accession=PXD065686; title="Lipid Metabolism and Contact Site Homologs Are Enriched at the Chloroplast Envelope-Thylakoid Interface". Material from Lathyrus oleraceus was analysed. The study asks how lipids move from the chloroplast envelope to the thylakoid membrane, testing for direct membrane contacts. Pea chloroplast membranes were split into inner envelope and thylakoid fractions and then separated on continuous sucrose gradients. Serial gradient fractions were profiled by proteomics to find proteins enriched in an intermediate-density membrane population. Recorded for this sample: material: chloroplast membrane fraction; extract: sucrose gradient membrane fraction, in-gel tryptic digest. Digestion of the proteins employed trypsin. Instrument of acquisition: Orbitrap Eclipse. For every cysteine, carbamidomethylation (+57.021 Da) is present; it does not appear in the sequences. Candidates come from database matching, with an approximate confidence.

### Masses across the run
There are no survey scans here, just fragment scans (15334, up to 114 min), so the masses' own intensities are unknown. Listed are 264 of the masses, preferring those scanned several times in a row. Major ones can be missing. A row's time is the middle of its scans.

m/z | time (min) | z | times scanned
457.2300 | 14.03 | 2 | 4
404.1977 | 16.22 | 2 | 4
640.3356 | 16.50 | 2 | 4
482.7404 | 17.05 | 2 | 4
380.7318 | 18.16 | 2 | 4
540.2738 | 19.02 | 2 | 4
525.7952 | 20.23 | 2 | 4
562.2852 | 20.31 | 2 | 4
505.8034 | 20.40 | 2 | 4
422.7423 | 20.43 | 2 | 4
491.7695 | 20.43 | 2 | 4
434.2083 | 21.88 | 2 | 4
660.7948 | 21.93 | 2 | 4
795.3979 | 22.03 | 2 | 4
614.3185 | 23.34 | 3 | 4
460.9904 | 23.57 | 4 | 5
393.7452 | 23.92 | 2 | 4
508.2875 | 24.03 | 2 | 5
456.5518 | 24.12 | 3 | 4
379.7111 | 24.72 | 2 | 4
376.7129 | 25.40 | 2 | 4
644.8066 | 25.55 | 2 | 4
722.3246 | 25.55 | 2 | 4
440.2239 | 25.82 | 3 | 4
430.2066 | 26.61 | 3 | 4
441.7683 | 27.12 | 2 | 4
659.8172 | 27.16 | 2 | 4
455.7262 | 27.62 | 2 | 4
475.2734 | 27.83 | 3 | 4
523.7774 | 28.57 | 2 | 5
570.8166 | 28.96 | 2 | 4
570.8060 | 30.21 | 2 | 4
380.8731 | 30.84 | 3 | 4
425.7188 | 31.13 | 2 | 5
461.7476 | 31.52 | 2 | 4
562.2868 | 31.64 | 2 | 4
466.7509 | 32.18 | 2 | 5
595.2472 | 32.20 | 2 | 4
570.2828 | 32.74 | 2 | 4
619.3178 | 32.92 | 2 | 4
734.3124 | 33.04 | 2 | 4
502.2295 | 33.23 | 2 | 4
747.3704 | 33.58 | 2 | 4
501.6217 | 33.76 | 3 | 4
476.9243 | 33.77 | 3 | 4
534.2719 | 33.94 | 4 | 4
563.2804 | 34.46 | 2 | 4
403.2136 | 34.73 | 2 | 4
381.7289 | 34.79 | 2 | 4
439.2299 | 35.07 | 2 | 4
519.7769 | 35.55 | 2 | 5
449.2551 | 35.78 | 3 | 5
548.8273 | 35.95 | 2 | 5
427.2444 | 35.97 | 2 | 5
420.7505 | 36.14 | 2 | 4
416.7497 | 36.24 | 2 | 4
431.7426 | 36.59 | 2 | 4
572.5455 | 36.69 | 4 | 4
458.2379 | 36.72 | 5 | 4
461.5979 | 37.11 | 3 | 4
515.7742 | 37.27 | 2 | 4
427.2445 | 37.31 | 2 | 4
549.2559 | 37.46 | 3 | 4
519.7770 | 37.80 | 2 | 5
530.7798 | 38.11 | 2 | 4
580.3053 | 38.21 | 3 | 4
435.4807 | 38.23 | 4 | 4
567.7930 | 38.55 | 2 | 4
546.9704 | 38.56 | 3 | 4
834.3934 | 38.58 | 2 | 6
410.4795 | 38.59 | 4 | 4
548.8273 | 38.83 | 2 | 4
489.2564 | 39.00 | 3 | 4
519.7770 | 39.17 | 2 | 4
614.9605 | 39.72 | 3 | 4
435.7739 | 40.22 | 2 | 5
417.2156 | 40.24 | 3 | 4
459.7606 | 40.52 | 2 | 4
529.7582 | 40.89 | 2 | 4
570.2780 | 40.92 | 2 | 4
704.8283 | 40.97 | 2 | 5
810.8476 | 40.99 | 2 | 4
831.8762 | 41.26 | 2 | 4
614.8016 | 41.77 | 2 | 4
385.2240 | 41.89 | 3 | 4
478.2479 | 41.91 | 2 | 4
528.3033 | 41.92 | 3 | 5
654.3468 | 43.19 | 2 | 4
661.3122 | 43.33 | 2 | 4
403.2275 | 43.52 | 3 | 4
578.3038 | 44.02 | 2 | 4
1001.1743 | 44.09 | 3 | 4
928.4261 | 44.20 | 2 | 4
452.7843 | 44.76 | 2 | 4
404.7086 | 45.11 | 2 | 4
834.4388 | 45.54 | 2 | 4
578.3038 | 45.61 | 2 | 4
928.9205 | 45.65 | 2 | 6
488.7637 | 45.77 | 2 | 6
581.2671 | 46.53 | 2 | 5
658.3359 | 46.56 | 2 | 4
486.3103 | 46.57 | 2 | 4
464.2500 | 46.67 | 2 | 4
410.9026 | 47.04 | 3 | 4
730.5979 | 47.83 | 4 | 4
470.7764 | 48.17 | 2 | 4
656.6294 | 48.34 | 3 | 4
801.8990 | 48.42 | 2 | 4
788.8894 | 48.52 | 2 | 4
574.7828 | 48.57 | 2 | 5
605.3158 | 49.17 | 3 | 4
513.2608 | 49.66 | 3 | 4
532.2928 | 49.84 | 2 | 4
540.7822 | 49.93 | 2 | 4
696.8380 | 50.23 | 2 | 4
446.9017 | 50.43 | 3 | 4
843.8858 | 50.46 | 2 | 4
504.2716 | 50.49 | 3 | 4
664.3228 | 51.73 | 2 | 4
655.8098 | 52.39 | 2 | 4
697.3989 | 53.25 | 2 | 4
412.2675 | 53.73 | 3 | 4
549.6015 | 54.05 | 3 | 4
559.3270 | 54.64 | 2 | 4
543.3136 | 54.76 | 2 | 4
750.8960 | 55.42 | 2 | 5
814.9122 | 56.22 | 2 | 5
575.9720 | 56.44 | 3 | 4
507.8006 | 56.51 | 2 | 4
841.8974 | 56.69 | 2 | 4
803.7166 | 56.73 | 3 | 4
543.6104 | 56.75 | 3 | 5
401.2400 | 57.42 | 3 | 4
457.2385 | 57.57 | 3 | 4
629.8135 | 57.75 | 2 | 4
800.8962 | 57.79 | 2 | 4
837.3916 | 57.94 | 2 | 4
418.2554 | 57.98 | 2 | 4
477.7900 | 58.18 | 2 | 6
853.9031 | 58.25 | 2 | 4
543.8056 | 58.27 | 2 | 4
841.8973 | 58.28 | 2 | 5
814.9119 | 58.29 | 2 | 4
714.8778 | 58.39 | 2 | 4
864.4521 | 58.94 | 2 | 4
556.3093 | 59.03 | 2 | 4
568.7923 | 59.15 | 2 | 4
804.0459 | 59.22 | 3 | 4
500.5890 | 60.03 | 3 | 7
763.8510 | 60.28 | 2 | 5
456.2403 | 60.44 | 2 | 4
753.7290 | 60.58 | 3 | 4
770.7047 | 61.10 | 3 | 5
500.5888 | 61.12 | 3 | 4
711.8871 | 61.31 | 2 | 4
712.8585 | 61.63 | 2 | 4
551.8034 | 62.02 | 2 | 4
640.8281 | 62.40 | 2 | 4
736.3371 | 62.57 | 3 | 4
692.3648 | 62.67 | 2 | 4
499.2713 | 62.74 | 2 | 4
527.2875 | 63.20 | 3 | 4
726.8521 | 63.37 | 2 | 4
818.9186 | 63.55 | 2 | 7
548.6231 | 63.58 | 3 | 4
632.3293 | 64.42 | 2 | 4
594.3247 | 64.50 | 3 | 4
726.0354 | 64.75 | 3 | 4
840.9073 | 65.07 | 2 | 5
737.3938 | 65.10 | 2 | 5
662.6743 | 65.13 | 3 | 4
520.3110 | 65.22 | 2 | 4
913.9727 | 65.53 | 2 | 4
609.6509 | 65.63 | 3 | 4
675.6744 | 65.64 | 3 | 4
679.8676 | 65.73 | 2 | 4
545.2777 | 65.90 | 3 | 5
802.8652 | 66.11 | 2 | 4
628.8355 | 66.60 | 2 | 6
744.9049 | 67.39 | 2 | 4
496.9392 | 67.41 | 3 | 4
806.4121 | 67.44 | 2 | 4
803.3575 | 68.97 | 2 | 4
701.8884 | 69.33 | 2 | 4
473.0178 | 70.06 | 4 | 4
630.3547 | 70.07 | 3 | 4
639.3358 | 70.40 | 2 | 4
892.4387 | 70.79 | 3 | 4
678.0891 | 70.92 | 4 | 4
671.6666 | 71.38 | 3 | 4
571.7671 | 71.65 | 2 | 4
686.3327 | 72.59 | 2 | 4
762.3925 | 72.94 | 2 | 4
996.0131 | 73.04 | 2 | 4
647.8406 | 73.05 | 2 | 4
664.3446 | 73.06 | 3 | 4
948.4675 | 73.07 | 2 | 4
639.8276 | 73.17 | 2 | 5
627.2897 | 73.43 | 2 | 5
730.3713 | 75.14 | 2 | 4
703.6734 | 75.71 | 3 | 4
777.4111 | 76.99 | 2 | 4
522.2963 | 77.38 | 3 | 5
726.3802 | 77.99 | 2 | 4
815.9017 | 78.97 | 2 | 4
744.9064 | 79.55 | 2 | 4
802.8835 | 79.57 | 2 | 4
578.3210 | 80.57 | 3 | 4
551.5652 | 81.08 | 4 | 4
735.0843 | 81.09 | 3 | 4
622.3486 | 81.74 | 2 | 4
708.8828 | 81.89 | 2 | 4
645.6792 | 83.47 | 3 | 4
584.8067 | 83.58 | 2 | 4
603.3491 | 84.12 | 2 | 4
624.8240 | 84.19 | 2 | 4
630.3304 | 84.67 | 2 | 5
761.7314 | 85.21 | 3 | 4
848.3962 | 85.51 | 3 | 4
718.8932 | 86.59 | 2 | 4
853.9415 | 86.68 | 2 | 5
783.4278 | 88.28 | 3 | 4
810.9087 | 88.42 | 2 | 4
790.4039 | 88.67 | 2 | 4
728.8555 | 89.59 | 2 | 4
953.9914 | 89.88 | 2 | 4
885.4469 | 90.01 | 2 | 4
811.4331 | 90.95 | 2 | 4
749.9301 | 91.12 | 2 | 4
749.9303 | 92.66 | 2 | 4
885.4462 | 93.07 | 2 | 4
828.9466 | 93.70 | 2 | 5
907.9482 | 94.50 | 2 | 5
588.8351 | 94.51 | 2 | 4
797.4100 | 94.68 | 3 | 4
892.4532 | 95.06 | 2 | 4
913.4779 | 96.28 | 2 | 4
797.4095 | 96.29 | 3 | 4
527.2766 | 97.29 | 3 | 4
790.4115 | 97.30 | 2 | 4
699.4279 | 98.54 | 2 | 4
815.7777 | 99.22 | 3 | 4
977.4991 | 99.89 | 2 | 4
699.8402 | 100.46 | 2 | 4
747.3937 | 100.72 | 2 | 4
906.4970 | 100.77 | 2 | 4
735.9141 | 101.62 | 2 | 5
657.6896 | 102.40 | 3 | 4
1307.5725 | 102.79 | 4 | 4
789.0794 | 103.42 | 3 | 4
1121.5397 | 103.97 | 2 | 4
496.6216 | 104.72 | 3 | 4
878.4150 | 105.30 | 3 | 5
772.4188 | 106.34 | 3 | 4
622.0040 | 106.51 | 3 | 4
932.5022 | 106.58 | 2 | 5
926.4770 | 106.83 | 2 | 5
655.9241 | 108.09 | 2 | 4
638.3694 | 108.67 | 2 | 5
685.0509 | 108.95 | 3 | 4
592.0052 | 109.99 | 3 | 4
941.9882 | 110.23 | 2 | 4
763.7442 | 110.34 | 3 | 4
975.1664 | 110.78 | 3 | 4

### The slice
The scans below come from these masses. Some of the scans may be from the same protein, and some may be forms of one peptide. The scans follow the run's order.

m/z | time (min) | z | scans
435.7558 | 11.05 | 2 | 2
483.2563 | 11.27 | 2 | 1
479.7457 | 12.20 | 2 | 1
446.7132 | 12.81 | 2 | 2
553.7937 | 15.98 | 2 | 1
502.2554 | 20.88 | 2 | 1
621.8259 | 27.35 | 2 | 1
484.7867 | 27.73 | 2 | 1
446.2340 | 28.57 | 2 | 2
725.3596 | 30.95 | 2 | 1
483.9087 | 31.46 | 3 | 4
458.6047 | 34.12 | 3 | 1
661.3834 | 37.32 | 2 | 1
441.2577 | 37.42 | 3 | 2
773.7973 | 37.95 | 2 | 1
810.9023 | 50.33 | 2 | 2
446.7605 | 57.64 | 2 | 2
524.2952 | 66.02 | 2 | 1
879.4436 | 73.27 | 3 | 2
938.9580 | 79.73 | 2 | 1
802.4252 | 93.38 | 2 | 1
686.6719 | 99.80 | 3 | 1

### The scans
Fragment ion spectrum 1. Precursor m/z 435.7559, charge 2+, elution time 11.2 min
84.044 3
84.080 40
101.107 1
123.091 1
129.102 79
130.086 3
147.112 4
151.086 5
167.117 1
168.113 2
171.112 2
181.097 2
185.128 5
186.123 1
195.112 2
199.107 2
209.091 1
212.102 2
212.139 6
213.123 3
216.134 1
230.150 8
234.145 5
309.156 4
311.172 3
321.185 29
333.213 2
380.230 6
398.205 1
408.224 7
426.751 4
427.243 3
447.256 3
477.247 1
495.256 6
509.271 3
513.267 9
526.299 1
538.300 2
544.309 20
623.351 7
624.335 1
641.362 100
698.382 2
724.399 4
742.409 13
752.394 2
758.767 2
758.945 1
Labelled peaks: 147.112: y1 +K, 234.145: y2 +S, 333.213: y3 +V, 447.256: y4 +N, 544.309: y5 +P, 641.362: y6 +P, 321.185: y6++, 742.409: y7 +T, 230.150: b2 +KT, 538.300: b5 +PPN, 724.399: b7 +VS, 129.102: y1-H2O, 130.086: y1-NH3, 216.134: y2-H2O, 526.299: y5-H2O, 623.351: y6-H2O, 624.335: y6-NH3, 212.139: b2-H2O, 213.123: b2-NH3, 101.107: a1, 426.751: p-H2O++, 427.243: p-NH3++, 167.117: internal PP-CO, 171.112: internal TP-CO, 181.097: internal TP-H2O, 195.112: internal PP, 199.107: internal TP, 212.102: internal PN, 309.156: internal PPN, 311.172: internal PNV, 398.205: internal PNVS, 408.224: internal PPNV, 495.256: internal PPNVS, 84.080: K-NH3 immonium
First choice: KTPPNVSK, 0.99
Source protein: Protein TIC 55, chloroplastic (TIC55, O49931)

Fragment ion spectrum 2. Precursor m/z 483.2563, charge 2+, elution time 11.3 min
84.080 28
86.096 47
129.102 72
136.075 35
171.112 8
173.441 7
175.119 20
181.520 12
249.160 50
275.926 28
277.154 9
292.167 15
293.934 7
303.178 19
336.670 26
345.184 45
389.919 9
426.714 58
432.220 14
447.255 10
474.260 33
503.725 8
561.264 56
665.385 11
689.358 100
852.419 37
Labelled peaks: 175.119: y1 +R, 303.178: y2 +Q, 432.220: y3 +E, 561.264: y4 +E, 689.358: y5 +K, 345.184: y5++, 852.419: y6 +Y, 426.714: y6++, 277.154: b2 +IY, 336.670: y5-NH3++, 249.160: a2, 292.167: internal YK, 84.080: K-NH3 immonium, 86.096: L/I immonium, 136.075: Y immonium
First choice: IYKEEQR, 0.99
Source protein: NADH dehydrogenase [ubiquinone] iron-sulfur protein 5-B (KIW84_030981, A0A9D5B086)

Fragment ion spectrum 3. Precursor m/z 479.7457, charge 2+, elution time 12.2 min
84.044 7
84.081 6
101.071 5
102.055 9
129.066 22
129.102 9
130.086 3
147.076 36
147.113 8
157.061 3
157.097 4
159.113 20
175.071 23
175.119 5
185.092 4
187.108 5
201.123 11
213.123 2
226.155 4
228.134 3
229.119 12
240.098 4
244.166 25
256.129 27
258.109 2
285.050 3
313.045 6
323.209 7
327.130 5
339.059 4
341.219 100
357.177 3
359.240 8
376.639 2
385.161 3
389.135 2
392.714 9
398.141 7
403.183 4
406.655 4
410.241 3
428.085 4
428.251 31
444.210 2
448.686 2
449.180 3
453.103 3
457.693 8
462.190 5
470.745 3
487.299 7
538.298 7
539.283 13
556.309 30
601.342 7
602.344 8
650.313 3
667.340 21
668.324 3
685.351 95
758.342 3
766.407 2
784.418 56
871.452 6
Labelled peaks: 147.113: y1 +K, 244.166: y2 +P, 341.219: y3 +P, 428.251: y4 +S, 556.309: y5 +Q, 685.351: y6 +E, 784.418: y7 +V, 392.714: y7++, 871.452: y8 +S, 175.071: b2 +SS, 403.183: b4 +VE, 129.102: y1-H2O, 130.086: y1-NH3, 226.155: y2-H2O, 323.209: y3-H2O, 410.241: y4-H2O, 538.298: y5-H2O, 539.283: y5-NH3, 667.340: y6-H2O, 668.324: y6-NH3, 766.407: y7-H2O, 157.061: b2-H2O, 256.129: b3-H2O, 147.076: a2, 470.745: p-H2O++, 157.097: internal SP-CO, 159.113: internal SV-CO, 185.092: internal SP, 187.108: internal SV, 201.123: internal VE-CO, 229.119: internal VE, 240.098: internal EQ-H2O, 258.109: internal EQ, 357.177: internal VEQ, 444.210: internal SVEQ, 84.044: E-H2O immonium, 84.081: K-NH3 immonium, 101.071: Q immonium, 102.055: E immonium
First choice: SSVEQSPPK, 0.99
Source protein: SOUL heme-binding family protein (KIW84_010657, A0A9D5BA31)

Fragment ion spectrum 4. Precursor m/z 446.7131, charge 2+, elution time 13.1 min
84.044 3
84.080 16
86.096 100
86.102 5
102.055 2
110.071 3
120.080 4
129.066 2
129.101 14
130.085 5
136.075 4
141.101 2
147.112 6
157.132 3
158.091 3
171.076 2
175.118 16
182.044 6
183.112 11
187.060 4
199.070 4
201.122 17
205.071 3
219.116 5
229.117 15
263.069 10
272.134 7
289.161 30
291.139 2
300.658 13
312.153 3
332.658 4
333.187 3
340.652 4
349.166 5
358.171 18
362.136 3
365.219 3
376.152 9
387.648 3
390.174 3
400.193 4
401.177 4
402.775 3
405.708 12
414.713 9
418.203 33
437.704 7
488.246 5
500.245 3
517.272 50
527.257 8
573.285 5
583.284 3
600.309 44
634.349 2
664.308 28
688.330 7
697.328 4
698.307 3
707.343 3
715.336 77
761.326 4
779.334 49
Labelled peaks: 175.118: y1 +R, 289.161: y2 +N, 418.203: y3 +E, 517.272: y4 +V, 664.308: y5 +M[Oxidation], 332.658: y5++, 779.334: y6 +D, 390.174: y6++, 229.117: b2 +ID, 376.152: b3 +M[Oxidation], 158.091: y1-NH3, 272.134: y2-NH3, 400.193: y3-H2O, 401.177: y3-NH3, 500.245: y4-NH3, 600.309: y5-CH4SO, 300.658: y5-CH4SO++, 715.336: y6-CH4SO, 761.326: y6-H2O, 358.171: y6-CH4SO++, 312.153: b3-CH4SO, 201.122: a2, 414.713: p-CH4SO++, 437.704: p-H2O++, 263.069: internal DM[Oxidation], 362.136: internal DM[Oxidation]V, 84.044: E-H2O immonium, 86.096: L/I immonium, 102.055: E immonium
First choice: IDM[Oxidation]VENR, 0.99
Source protein: argininosuccinate synthase (KIW84_042023, A0A9D4XBQ5)

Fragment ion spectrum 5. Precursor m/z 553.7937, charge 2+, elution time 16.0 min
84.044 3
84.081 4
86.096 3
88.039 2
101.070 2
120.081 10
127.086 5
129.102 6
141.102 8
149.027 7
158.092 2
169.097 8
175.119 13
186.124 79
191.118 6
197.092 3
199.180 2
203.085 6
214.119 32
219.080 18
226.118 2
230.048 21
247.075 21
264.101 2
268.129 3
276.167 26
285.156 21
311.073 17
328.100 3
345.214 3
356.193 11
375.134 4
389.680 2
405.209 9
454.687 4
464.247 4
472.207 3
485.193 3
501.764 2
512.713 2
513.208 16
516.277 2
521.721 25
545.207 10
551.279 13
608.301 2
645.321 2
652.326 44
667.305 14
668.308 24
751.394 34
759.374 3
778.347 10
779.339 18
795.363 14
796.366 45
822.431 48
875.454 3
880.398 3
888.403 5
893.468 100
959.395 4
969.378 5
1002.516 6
Labelled peaks: 175.119: y1 +R, 276.167: y2 +T, 464.247: y4 +TS, 551.279: y5 +S, 652.326: y6 +T, 751.394: y7 +V, 822.431: y8 +A, 893.468: y9 +A, 214.119: b2 +NV, 285.156: b3 +A, 356.193: b4 +A, 158.092: y1-NH3, 875.454: y9-H2O, 197.092: b2-NH3, 268.129: b3-NH3, 186.124: a2
First choice: NVAAVTSTSTR, 0.99
Source protein: Protein root UVB sensitive 6 (KIW84_040022, A0A9D4X413)

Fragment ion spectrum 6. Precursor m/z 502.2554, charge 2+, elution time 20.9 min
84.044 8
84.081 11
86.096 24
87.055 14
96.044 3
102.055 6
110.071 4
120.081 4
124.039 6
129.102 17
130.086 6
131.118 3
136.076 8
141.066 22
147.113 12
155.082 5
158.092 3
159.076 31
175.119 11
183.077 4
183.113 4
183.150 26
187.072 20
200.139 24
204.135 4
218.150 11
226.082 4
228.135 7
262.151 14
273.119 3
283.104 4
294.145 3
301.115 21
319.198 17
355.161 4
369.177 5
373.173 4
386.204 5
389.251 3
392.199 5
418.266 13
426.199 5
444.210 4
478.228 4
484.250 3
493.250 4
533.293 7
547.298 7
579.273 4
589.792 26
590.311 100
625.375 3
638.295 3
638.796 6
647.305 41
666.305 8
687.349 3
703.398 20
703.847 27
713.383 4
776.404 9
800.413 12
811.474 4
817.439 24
Labelled peaks: 147.113: y1 +K, 218.150: y2 +A, 319.198: y3 +T, 418.266: y4 +V, 533.293: y5 +D, 590.311: y6 +G, 703.398: y7 +I, 817.439: y8 +N, 187.072: b2 +GE, 301.115: b3 +N, 129.102: y1-H2O, 130.086: y1-NH3, 200.139: y2-H2O, 800.413: y8-NH3, 283.104: b3-H2O, 159.076: a2, 273.119: a3, 493.250: p-H2O++, 228.135: internal NI, 373.173: internal GDVT, 84.044: E-H2O immonium, 84.081: K-NH3 immonium, 86.096: L/I immonium, 87.055: N immonium, 102.055: E immonium
First choice: GENIGDVTAK, 0.99
Source protein: Protein root UVB sensitive 6 (KIW84_040022, A0A9D4X413)

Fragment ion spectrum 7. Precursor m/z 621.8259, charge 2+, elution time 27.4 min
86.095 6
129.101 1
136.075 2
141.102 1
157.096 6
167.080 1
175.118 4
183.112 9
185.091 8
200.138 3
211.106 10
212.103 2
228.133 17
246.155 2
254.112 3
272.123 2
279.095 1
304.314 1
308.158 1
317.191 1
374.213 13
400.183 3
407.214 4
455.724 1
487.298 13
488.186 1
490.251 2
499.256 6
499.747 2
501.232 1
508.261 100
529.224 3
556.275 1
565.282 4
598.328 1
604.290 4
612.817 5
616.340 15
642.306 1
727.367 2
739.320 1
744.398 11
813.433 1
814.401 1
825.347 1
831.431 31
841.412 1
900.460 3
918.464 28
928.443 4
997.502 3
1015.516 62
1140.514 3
Labelled peaks: 175.118: y1 +R, 246.155: y2 +A, 317.191: y3 +A, 374.213: y4 +G, 487.298: y5 +L, 616.340: y6 +E, 744.398: y7 +Q, 831.431: y8 +S, 918.464: y9 +S, 1015.516: y10 +P, 508.261: y10++, 565.282: y11++ +N, 228.133: b2 +LN, 997.502: b10, 598.328: y6-H2O, 727.367: y7-NH3, 814.401: y8-NH3, 407.214: y8-H2O++, 900.460: y9-H2O, 499.747: y10-NH3++, 556.275: y11-H2O++, 211.106: b2-NH3, 308.158: b3-NH3, 739.320: b7-NH3, 200.138: a2, 612.817: p-H2O++, 157.096: internal PS-CO, 167.080: internal PS-H2O, 185.091: internal PS, 212.103: internal NP, 254.112: internal PSS-H2O, 272.123: internal PSS, 400.183: internal PSSQ, 529.224: internal PSSQE, 642.306: internal PSSQEL, 86.095: L/I immonium
First choice: LNPSSQELGAAR, 0.99
Source protein: Chlorophyll a-b binding protein AB80, chloroplastic (AB80, P07371)

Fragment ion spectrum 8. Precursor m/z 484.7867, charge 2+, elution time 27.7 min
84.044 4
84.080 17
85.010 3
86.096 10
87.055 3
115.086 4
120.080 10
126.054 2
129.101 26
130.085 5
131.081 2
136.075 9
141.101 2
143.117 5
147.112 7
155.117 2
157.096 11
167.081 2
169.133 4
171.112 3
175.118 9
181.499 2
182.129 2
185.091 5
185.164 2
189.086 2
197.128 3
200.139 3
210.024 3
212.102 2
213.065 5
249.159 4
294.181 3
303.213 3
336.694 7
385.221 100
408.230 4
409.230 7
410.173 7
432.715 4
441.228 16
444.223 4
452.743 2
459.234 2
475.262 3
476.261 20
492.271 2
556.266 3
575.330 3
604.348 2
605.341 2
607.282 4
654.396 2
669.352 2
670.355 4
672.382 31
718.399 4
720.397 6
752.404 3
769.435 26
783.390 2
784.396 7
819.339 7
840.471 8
Labelled peaks: 175.118: y1 +R, 476.261: y4 +PGF, 575.330: y5 +V, 672.382: y6 +P, 336.694: y6++, 769.435: y7 +P, 385.221: y7++, 840.471: y8 +A, 200.139: b2 +KA, 459.234: y4-NH3, 752.404: y7-NH3, 182.129: b2-H2O, 169.133: internal PV-CO, 197.128: internal PV, 294.181: internal PPV, 84.080: K-NH3 immonium, 120.080: F immonium
First choice: KAPPVPGFR, 0.99
Source protein: peptidylprolyl isomerase (KIW84_075608, A0A9D5A039)

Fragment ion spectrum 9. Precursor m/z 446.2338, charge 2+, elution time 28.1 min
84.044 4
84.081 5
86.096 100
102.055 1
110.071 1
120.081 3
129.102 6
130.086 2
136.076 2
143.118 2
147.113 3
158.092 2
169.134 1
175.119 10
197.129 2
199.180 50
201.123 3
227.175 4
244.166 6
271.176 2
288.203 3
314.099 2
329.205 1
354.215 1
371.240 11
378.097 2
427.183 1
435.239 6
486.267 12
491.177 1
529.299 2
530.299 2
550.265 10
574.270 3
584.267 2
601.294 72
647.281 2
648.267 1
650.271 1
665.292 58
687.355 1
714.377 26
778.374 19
Labelled peaks: 175.119: y1 +R, 288.203: y2 +I, 435.239: y3 +M[Oxidation], 550.265: y4 +D, 665.292: y5 +D, 778.374: y6 +I, 227.175: b2 +II, 158.092: y1-NH3, 271.176: y2-NH3, 371.240: y3-CH4SO, 486.267: y4-CH4SO, 601.294: y5-CH4SO, 647.281: y5-H2O, 648.267: y5-NH3, 714.377: y6-CH4SO, 199.180: a2, 378.097: internal DDM[Oxidation], 491.177: internal IDDM[Oxidation], 86.096: L/I immonium
First choice: IIDDM[Oxidation]IR, 0.99
Source protein: Peptide deformylase (KIW84_077053, A0A9D4VZQ5)

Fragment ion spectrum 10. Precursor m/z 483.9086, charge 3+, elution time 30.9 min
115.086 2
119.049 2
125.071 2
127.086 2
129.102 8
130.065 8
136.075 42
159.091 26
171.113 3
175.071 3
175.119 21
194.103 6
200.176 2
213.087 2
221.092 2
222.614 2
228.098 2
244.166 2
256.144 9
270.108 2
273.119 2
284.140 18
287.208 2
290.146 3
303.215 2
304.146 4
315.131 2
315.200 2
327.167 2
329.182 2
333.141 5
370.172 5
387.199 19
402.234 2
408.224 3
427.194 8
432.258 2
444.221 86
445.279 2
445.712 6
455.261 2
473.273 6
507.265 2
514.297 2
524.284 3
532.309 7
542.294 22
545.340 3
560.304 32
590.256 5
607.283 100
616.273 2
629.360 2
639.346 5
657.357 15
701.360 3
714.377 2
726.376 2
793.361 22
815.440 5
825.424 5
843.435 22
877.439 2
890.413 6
Labelled peaks: 175.119: y1 +R, 290.146: y2 +D, 387.199: y3 +P, 194.103: y3++, 444.221: y4 +G, 222.614: y4++, 607.283: y5 +Y, 304.146: y5++, 793.361: y6 +W, 890.413: y7 +P, 445.712: y7++, 315.200: b3 +KVS, 402.234: b4 +S, 473.273: b5 +A, 560.304: b6 +S, 657.357: b7 +P, 329.182: b7++, 843.435: b8 +W, 273.119: y2-NH3, 370.172: y3-NH3, 427.194: y4-NH3, 590.256: y5-NH3, 455.261: b5-H2O, 542.294: b6-H2O, 639.346: b7-H2O, 825.424: b8-H2O, 200.176: a2, 287.208: a3, 445.279: a5, 532.309: a6, 629.360: a7, 815.440: a8, 175.071: internal SS, 213.087: internal PD, 221.092: internal YG, 256.144: internal PW-CO, 270.108: internal GPD, 284.140: internal PW, 333.141: internal SSAS, 136.075: Y immonium, 159.091: W immonium
First choice: KVSSASPWYGPDR, 0.99
Source protein: a variant or close relative of Chlorophyll a-b binding protein AB80, chloroplastic (AB80, P07371)

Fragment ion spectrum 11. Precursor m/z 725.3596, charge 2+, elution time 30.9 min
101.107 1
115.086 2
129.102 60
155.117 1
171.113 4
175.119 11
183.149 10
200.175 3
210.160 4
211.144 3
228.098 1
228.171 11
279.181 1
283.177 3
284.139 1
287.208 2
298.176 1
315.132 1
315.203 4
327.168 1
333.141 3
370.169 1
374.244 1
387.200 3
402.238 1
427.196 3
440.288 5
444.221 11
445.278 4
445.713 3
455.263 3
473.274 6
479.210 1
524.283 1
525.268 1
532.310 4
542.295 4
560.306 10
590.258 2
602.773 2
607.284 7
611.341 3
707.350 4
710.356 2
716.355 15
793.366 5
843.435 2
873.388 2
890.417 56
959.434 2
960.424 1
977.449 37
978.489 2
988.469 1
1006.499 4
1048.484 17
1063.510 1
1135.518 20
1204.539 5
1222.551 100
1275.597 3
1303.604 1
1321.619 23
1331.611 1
Same neutral mass as scan 10, at another charge and at about the same time. Recurring here: that scan's b8, y1, y3, y4, y5, y6, y7 and y7++.
Labelled peaks: 175.119: y1 +R, 387.200: y3 +PD, 444.221: y4 +G, 607.284: y5 +Y, 793.366: y6 +W, 890.417: y7 +P, 445.713: y7++, 977.449: y8 +S, 1048.484: y9 +A, 1135.518: y10 +S, 1222.551: y11 +S, 1321.619: y12 +V, 228.171: b2 +KV, 315.203: b3 +S, 402.238: b4 +S, 473.274: b5 +A, 560.306: b6 +S, 843.435: b8 +PW, 1006.499: b9 +Y, 1275.597: b12 +GPD, 370.169: y3-NH3, 427.196: y4-NH3, 590.258: y5-NH3, 873.388: y7-NH3, 959.434: y8-H2O, 960.424: y8-NH3, 1204.539: y11-H2O, 602.773: y11-H2O++, 1303.604: y12-H2O, 210.160: b2-H2O, 211.144: b2-NH3, 298.176: b3-NH3, 455.263: b5-H2O, 542.295: b6-H2O, 101.107: a1, 200.175: a2, 287.208: a3, 445.278: a5, 532.310: a6, 716.355: p-H2O++, 284.139: internal PW, 333.141: internal SSAS
First choice: KVSSASPWYGPDR, 0.99
Source protein: a variant or close relative of Chlorophyll a-b binding protein AB80, chloroplastic (AB80, P07371)

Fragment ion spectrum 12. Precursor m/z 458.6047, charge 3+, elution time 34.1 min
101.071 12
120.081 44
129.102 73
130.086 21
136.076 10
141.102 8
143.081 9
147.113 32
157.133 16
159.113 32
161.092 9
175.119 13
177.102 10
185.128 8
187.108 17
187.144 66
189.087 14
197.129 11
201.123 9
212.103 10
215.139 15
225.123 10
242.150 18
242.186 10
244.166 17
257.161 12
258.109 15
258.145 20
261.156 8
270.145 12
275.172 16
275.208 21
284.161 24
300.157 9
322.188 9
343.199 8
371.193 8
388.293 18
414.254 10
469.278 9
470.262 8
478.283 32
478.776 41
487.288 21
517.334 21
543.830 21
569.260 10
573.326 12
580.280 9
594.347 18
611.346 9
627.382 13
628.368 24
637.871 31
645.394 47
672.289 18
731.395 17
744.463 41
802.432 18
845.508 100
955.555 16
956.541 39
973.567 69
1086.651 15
Labelled peaks: 147.113: y1 +K, 275.208: y2 +K, 388.293: y3 +L, 517.334: y4 +E, 645.394: y5 +Q, 744.463: y6 +V, 845.508: y7 +T, 973.567: y8 +Q, 487.288: y8++, 1086.651: y9 +I, 543.830: y9++, 637.871: y11++ +ST, 187.108: b2 +VS, 129.102: y1-H2O, 130.086: y1-NH3, 627.382: y5-H2O, 628.368: y5-NH3, 414.254: y7-H2O++, 955.555: y8-H2O, 956.541: y8-NH3, 478.283: y8-H2O++, 478.776: y8-NH3++, 270.145: b3-H2O, 159.113: a2, 161.092: internal ST-CO, 187.144: internal TI-CO, 189.087: internal ST, 197.129: internal TI-H2O, 201.123: internal TV, 215.139: internal TI, 242.150: internal IQ, 242.186: internal LK, 258.109: internal QE, 343.199: internal TIQ, 371.193: internal QEL, 470.262: internal VQEL, 101.071: Q immonium
First choice: VSTIQTVQELKK, 0.99
Source protein: peptidylprolyl isomerase (KIW84_075608, A0A9D5A039)

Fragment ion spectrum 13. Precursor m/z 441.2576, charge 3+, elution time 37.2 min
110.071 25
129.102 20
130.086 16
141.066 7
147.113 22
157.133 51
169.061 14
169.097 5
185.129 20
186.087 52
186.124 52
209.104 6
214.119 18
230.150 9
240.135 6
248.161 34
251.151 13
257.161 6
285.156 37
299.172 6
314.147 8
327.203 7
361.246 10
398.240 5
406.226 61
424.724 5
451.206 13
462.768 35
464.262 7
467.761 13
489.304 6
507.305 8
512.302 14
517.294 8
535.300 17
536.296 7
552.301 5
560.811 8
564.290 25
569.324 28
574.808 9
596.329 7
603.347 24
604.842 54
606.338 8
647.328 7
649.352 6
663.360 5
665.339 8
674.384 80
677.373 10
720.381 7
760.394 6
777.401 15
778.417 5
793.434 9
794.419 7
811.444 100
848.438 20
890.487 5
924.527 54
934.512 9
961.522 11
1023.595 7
Labelled peaks: 147.113: y1 +K, 248.161: y2 +T, 361.246: y3 +L, 489.304: y4 +Q, 603.347: y5 +N, 674.384: y6 +A, 811.444: y7 +H, 406.226: y7++, 924.527: y8 +L, 462.768: y8++, 1023.595: y9 +V, 512.302: y9++, 569.324: y10++ +N, 604.842: y11++ +A, 185.129: b2 +LA, 299.172: b3 +N, 398.240: b4 +V, 961.522: b9, 129.102: y1-H2O, 130.086: y1-NH3, 230.150: y2-H2O, 793.434: y7-H2O, 794.419: y7-NH3, 560.811: y10-NH3++, 596.329: y11-NH3++, 157.133: a2, 186.087: internal AN, 186.124: internal NV-CO, 209.104: internal HA, 214.119: internal NV, 251.151: internal LH, 285.156: internal ANV, 314.147: internal ANQ, 327.203: internal NVL, 451.206: internal HANQ, 464.262: internal NVLH, 110.071: H immonium
First choice: LANVLHANQLTK, 0.99
Source protein: Short-chain dehydrogenase TIC 32, chloroplastic (TIC32, Q6RVV4)

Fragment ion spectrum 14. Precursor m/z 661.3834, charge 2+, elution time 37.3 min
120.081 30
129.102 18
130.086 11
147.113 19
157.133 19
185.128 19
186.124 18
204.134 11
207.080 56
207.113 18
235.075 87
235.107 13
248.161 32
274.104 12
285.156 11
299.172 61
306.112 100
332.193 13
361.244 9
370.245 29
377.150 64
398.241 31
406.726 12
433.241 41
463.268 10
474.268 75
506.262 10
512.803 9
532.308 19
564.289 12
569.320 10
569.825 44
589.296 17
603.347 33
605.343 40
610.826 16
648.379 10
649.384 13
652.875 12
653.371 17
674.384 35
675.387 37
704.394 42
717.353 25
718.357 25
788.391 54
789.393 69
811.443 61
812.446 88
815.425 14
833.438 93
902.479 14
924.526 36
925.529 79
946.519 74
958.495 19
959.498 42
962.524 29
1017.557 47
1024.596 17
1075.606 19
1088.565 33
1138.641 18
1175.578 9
The same neutral mass as scan 13, in a different charge state and at about the same time. The peaks in common include scan 13's y1, y2, y3, y5, y6, y7, y8 and y10++.
Labelled peaks: 147.113: y1 +K, 248.161: y2 +T, 361.244: y3 +L, 603.347: y5 +NQ, 674.384: y6 +A, 811.443: y7 +H, 924.526: y8 +L, 569.320: y10++ +NV, 185.128: b2 +LA, 299.172: b3 +N, 398.241: b4 +V, 648.379: b6 +LH, 129.102: y1-H2O, 130.086: y1-NH3, 157.133: a2, 370.245: a4, 652.875: p-NH3++, 653.371: p-NH3++ 13C
First choice: LANVLHANQLTK, 0.99
Source protein: Short-chain dehydrogenase TIC 32, chloroplastic (TIC32, Q6RVV4)

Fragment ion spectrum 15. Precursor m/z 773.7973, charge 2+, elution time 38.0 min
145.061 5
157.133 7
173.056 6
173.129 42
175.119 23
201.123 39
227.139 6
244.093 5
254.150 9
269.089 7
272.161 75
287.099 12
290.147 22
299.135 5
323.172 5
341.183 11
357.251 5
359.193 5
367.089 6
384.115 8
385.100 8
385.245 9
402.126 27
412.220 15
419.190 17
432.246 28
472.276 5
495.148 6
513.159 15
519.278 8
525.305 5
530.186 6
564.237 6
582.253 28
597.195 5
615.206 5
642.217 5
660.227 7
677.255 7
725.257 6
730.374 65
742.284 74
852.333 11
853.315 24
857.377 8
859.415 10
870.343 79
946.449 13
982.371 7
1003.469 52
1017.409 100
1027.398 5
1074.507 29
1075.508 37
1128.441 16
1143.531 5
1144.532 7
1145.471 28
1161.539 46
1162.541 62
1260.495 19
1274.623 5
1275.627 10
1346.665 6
Labelled peaks: 175.119: y1 +R, 290.147: y2 +D, 419.190: y3 +E, 582.253: y4 +Y, 742.284: y5 +C, 870.343: y6 +Q, 1017.409: y7 +F, 1145.471: y8 +Q, 1260.495: y9 +D, 173.056: b2 +DG, 287.099: b3 +N, 402.126: b4 +D, 530.186: b5 +Q, 677.255: b6 +F, 564.237: y4-H2O, 725.257: y5-NH3, 852.333: y6-H2O, 853.315: y6-NH3, 1128.441: y8-NH3, 269.089: b3-H2O, 384.115: b4-H2O, 385.100: b4-NH3, 513.159: b5-NH3, 660.227: b6-NH3, 145.061: a2, 244.093: internal DQ
First choice: DGNDQFQCYEDR, 0.99
Source protein: Protein TIC 55, chloroplastic (TIC55, O49931)
Further peaks fit a co-eluting peptide: SLALSAGSEPNSPTSK, charge 2, m/z 773.39; its peaks: 201.123: b2, 272.161: b3, 385.245: b4, 432.246: y4, 472.276: b5, 519.278: y5, 730.374: y7, 859.415: y8, 946.449: y9, 1003.469: y10, 1074.507: y11, 1161.539: y12, 1274.623: y13

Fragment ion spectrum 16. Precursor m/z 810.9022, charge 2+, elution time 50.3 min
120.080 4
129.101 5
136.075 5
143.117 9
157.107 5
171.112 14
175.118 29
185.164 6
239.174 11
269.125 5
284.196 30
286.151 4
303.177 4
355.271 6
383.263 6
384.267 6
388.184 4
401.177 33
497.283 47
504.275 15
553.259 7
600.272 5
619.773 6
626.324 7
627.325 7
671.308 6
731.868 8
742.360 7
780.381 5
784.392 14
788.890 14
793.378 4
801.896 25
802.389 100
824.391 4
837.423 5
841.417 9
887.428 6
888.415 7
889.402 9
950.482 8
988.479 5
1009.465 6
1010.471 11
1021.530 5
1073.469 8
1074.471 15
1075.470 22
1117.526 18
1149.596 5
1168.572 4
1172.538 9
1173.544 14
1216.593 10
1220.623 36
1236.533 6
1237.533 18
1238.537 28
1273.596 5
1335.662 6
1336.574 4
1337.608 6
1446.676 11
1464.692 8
Labelled peaks: 175.118: y1 +R, 504.275: y4 +VTE, 780.381: y6 +FE, 950.482: y8 +LG, 1021.530: y9 +A, 1149.596: y10 +Q, 1220.623: y11 +A, 1335.662: y12 +D, 1464.692: y13 +E, 286.151: b2 +RE, 401.177: b3 +D, 600.272: b5 +AQ, 671.308: b6 +A, 784.392: b7 +L, 841.417: b8 +G, 988.479: b9 +F, 1117.526: b10 +E, 1216.593: b11 +V, 1446.676: b13 +TE, 157.107: y1-H2O, 388.184: y3-NH3, 269.125: b2-NH3, 824.391: b8-NH3, 801.896: p-H2O++, 802.389: p-NH3++, 143.117: internal LG-CO, 171.112: internal LG, 120.080: F immonium
First choice: REDAQALGFEVTER, 0.99
Source protein: Protein TIC 55, chloroplastic (TIC55, O49931)

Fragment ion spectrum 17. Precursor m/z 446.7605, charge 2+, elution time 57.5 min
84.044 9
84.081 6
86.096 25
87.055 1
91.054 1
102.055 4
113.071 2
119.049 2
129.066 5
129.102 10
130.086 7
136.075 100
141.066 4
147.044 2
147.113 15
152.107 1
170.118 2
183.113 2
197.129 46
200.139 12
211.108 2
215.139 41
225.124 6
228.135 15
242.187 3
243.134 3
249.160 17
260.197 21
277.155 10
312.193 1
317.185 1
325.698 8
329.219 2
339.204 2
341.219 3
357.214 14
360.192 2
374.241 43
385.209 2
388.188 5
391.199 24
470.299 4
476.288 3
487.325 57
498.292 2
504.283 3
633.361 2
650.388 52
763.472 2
Labelled peaks: 147.113: y1 +K, 260.197: y2 +L, 374.241: y3 +N, 487.325: y4 +L, 650.388: y5 +Y, 325.698: y5++, 763.472: y6 +L, 243.134: b2 +EL, 129.102: y1-H2O, 130.086: y1-NH3, 242.187: y2-H2O, 357.214: y3-NH3, 470.299: y4-NH3, 633.361: y5-NH3, 317.185: y5-NH3++, 225.124: b2-H2O, 388.188: b3-H2O, 102.055: a1, 215.139: a2, 200.139: internal LN-CO, 228.135: internal LN, 249.160: internal LY-CO, 277.155: internal LY, 341.219: internal LNL, 391.199: internal YLN, 504.283: internal LYLN, 84.044: E-H2O immonium, 84.081: K-NH3 immonium, 86.096: L/I immonium, 87.055: N immonium, 136.075: Y immonium
First choice: ELYLNLK, 0.99
Source protein: Protein TIC 55, chloroplastic (TIC55, O49931)

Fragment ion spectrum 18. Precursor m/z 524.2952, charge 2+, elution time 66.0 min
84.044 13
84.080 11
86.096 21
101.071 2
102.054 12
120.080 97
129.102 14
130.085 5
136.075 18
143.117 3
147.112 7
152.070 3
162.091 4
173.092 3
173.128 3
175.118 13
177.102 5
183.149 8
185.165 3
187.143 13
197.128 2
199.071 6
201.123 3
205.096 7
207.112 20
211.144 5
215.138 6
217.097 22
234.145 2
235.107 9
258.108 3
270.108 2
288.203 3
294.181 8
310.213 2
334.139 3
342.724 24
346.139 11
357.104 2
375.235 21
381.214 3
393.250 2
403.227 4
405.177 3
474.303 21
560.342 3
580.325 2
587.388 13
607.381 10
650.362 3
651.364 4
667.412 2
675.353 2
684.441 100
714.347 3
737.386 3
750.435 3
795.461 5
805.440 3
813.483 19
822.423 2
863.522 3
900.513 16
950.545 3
Labelled peaks: 175.118: y1 +R, 288.203: y2 +L, 375.235: y3 +S, 474.303: y4 +V, 587.388: y5 +L, 684.441: y6 +P, 342.724: y6++, 813.483: y7 +E, 900.513: y8 +S, 235.107: b2 +FS, 667.412: y6-NH3, 217.097: b2-H2O, 346.139: b3-H2O, 207.112: a2, 173.128: internal SL-CO, 183.149: internal PL-CO, 201.123: internal SL, 211.144: internal PL, 310.213: internal PLV, 84.044: E-H2O immonium, 86.096: L/I immonium, 102.054: E immonium, 120.080: F immonium
First choice: FSEPLVSLR, 0.99
Source protein: CRAL-TRIO domain-containing protein (KIW84_075952, A0A9D4VV54)

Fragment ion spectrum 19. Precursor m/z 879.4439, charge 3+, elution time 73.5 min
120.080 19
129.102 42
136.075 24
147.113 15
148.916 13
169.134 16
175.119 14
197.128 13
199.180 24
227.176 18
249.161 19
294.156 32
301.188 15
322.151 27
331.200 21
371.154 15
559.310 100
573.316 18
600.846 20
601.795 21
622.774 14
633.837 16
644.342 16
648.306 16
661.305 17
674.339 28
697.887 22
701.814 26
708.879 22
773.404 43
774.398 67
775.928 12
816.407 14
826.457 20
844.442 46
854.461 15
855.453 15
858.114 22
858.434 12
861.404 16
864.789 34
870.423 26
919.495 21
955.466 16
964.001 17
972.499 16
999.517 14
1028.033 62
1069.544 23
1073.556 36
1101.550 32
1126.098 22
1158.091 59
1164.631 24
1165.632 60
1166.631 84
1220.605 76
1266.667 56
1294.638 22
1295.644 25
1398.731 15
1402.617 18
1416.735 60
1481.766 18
Labelled peaks: 147.113: y1 +K, 559.310: y5, 674.339: y6 +D, 773.404: y7 +V, 844.442: y8 +A, 972.499: y9 +Q, 1073.556: y10 +T, 1416.735: y13 +PVF, 708.879: y13++, 661.305: b6, 774.398: b7 +I, 129.102: y1-H2O, 955.466: y9-NH3, 1398.731: y13-H2O, 322.151: b6-H2O++, 601.795: b11-H2O++, 858.114: p-CH4SO+++, 644.342: internal PVFTQA, 120.080: F immonium
First choice: NSTTEKIPM[Oxidation]TTPVFTQAVDPDLSK, 0.90
Source protein: SOUL heme-binding family protein (KIW84_010657, A0A9D5BA31)

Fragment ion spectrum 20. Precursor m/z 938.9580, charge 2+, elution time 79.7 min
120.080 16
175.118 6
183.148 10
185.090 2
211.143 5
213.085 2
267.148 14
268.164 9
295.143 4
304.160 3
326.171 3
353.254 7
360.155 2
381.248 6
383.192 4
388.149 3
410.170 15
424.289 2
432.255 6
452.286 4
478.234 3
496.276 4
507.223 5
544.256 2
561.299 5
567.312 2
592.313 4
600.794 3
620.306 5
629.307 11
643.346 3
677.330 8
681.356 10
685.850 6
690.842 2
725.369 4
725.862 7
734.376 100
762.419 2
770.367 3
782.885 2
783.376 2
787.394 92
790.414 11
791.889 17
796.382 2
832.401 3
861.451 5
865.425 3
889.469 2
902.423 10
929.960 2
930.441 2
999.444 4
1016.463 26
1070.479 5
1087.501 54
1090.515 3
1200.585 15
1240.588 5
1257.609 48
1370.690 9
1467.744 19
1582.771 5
Labelled peaks: 175.118: y1 +R, 304.160: y2 +E, 432.255: y3 +K, 561.299: y4 +E, 787.394: y6 +PE, 902.423: y7 +D, 1016.463: y8 +N, 1087.501: y9 +A, 544.256: y9++, 1200.585: y10 +L, 600.794: y10++, 1257.609: y11 +G, 629.307: y11++, 1370.690: y12 +L, 685.850: y12++, 1467.744: y13 +P, 734.376: y13++, 1582.771: y14 +D, 791.889: y14++, 865.425: y15++ +F, 295.143: b2 +FF, 410.170: b3 +D, 507.223: b4 +P, 620.306: b5 +L, 677.330: b6 +G, 790.414: b7 +L, 861.451: b8 +A, 1090.515: b10 +ND, 770.367: y6-NH3, 999.444: y8-NH3, 1070.479: y9-NH3, 1240.588: y11-NH3, 725.369: y13-H2O++, 725.862: y13-NH3++, 782.885: y14-H2O++, 783.376: y14-NH3++, 267.148: a2, 592.313: a5, 762.419: a7, 929.960: p-H2O++, 930.441: p-NH3++, 183.148: internal PL-CO, 185.090: internal DP-CO, 211.143: internal PL, 213.085: internal DP, 268.164: internal PLG, 326.171: internal DPL, 360.155: internal FDP, 381.248: internal PLGL, 383.192: internal DPLG, 452.286: internal PLGLA, 120.080: F immonium
First choice: FFDPLGLANDPEEKER, 0.99
Source protein: Chlorophyll a-b binding protein, chloroplastic (KIW84_053733, A0A9D5AGK9)

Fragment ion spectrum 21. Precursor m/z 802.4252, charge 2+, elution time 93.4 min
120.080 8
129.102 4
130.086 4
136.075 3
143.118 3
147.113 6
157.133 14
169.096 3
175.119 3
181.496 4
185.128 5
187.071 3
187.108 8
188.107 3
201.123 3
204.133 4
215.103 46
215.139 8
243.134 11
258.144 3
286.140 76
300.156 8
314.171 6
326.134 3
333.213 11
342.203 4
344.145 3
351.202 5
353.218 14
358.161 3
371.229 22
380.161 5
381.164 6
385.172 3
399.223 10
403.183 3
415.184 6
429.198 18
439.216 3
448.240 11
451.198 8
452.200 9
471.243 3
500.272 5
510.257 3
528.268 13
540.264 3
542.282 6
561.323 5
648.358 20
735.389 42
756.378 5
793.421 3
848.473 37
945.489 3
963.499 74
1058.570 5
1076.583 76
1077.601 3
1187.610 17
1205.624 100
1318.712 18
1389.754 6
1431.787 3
Labelled peaks: 147.113: y1 +K, 333.213: y3 +SV, 448.240: y4 +D, 561.323: y5 +L, 648.358: y6 +S, 735.389: y7 +S, 848.473: y8 +L, 963.499: y9 +D, 1076.583: y10 +L, 1205.624: y11 +E, 1318.712: y12 +I, 1389.754: y13 +A, 215.103: b2 +VD, 286.140: b3 +A, 399.223: b4 +I, 528.268: b5 +E, 756.378: b7 +LD, 129.102: y1-H2O, 130.086: y1-NH3, 945.489: y9-H2O, 1058.570: y10-H2O, 1187.610: y11-H2O, 510.257: b5-H2O, 187.108: a2, 258.144: a3, 371.229: a4, 500.272: a5, 793.421: p-H2O++, 157.133: internal AI-CO, 185.128: internal AI, 187.071: internal DA, 201.123: internal LS, 215.139: internal IE-CO, 243.134: internal IE, 300.156: internal DAI, 314.171: internal AIE, 342.203: internal LDL, 358.161: internal ELD, 403.183: internal DLSS, 429.198: internal DAIE, 471.243: internal IELD
First choice: VDAIELDLSSLDSVK, 0.99
Source protein: Short-chain dehydrogenase TIC 32, chloroplastic (TIC32, Q6RVV4)

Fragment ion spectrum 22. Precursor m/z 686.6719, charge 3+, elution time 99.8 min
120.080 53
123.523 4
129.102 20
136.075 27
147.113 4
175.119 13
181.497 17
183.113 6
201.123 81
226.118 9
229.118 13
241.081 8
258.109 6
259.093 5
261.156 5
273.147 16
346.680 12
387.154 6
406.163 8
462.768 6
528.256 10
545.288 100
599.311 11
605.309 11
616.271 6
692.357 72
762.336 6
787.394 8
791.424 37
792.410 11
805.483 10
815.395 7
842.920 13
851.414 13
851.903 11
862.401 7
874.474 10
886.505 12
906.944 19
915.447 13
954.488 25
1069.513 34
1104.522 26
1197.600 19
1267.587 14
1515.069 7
Labelled peaks: 175.119: y1 +R, 545.288: y4 +PCL, 273.147: y4++, 692.357: y5 +F, 346.680: y5++, 791.424: y6 +V, 954.488: y7 +Y, 1069.513: y8 +D, 1197.600: y9 +K, 599.311: y9++, 851.414: y13++, 915.447: y14++ +Q, 229.118: b2 +DL, 762.336: b6, 1104.522: b9 +VKD, 1267.587: b10 +Y, 528.256: y4-NH3, 906.944: y14-NH3++, 201.123: a2, 241.081: internal EE-H2O, 258.109: internal QE, 259.093: internal EE, 387.154: internal QEE, 406.163: internal EEF, 120.080: F immonium, 136.075: Y immonium
First choice: DLQEEFVKDYVFPCLR, 0.99
Source protein: argininosuccinate synthase (KIW84_042023, A0A9D4XBQ5)

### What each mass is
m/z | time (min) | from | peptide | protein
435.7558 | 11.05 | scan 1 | KTPPNVSK | TIC55
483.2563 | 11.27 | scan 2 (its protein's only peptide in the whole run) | IYKEEQR | NADH dehydrogenase [ubiquinone] iron-sulfur protein 5-B (A0A9D5B086) (rests on one peptide)
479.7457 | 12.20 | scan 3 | SSVEQSPPK | SOUL heme-binding family protein (A0A9D5BA31)
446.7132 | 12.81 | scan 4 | IDM[Oxidation]VENR | argininosuccinate synthase (A0A9D4XBQ5)
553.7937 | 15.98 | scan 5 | NVAAVTSTSTR | Protein root UVB sensitive 6 (A0A9D4X413)
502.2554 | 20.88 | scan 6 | GENIGDVTAK | Protein root UVB sensitive 6 (A0A9D4X413)
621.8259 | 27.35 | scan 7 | LNPSSQELGAAR | AB80
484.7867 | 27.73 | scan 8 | KAPPVPGFR | peptidylprolyl isomerase (A0A9D5A039)
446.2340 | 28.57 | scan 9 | IIDDM[Oxidation]IR | Peptide deformylase (A0A9D4VZQ5)
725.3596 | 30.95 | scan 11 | KVSSASPWYGPDR | a variant or close relative of AB80
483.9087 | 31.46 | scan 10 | KVSSASPWYGPDR | a variant or close relative of AB80
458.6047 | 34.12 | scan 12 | VSTIQTVQELKK | peptidylprolyl isomerase (A0A9D5A039)
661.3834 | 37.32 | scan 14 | LANVLHANQLTK | TIC32
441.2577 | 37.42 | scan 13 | LANVLHANQLTK | TIC32
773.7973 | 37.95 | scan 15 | DGNDQFQCYEDR | TIC55
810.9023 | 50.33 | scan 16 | REDAQALGFEVTER | TIC55
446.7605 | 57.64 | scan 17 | ELYLNLK | TIC55
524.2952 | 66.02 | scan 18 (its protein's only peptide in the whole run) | FSEPLVSLR | CRAL-TRIO domain-containing protein (A0A9D4VV54) (rests on one peptide)
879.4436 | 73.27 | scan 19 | NSTTEKIPM[Oxidation]TTPVFTQAVDPDLSK | SOUL heme-binding family protein (A0A9D5BA31)
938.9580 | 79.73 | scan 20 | FFDPLGLANDPEEKER | Chlorophyll a-b binding protein, chloroplastic (A0A9D5AGK9)
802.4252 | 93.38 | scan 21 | VDAIELDLSSLDSVK | TIC32
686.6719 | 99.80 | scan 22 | DLQEEFVKDYVFPCLR | argininosuccinate synthase (A0A9D4XBQ5)

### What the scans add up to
- Scans 1, 15, 16 and 17: 4 peptides of Protein TIC 55, chloroplastic (TIC55, O49931). These scans cover residues 132-143, 213-220, 271-284 and 397-403 of its 553 residues.
- Scans 3 and 19: 2 peptides of SOUL heme-binding family protein (KIW84_010657, A0A9D5BA31). These scans cover residues 61-69 and 267-290 of its 390 residues.
- Scans 4 and 22: 2 peptides of argininosuccinate synthase (KIW84_042023, A0A9D4XBQ5). These scans cover residues 141-156 and 335-341 of its 478 residues.
- Scans 5 and 6: 2 peptides of Protein root UVB sensitive 6 (KIW84_040022, A0A9D4X413). These scans cover residues 236-246 and 256-265 of its 509 residues.
- Scans 7, 10 and 11: 2 peptides of Chlorophyll a-b binding protein AB80, chloroplastic (AB80, P07371) or of its close relatives.
- Scans 8 and 12: 2 peptides of peptidylprolyl isomerase (KIW84_075608, A0A9D5A039). These scans cover residues 120-128 and 181-192 of its 211 residues.
- Scans 13, 14 and 21: 2 peptides of Short-chain dehydrogenase TIC 32, chloroplastic (TIC32, Q6RVV4). These scans cover residues 83-97 and 204-215 of its 316 residues.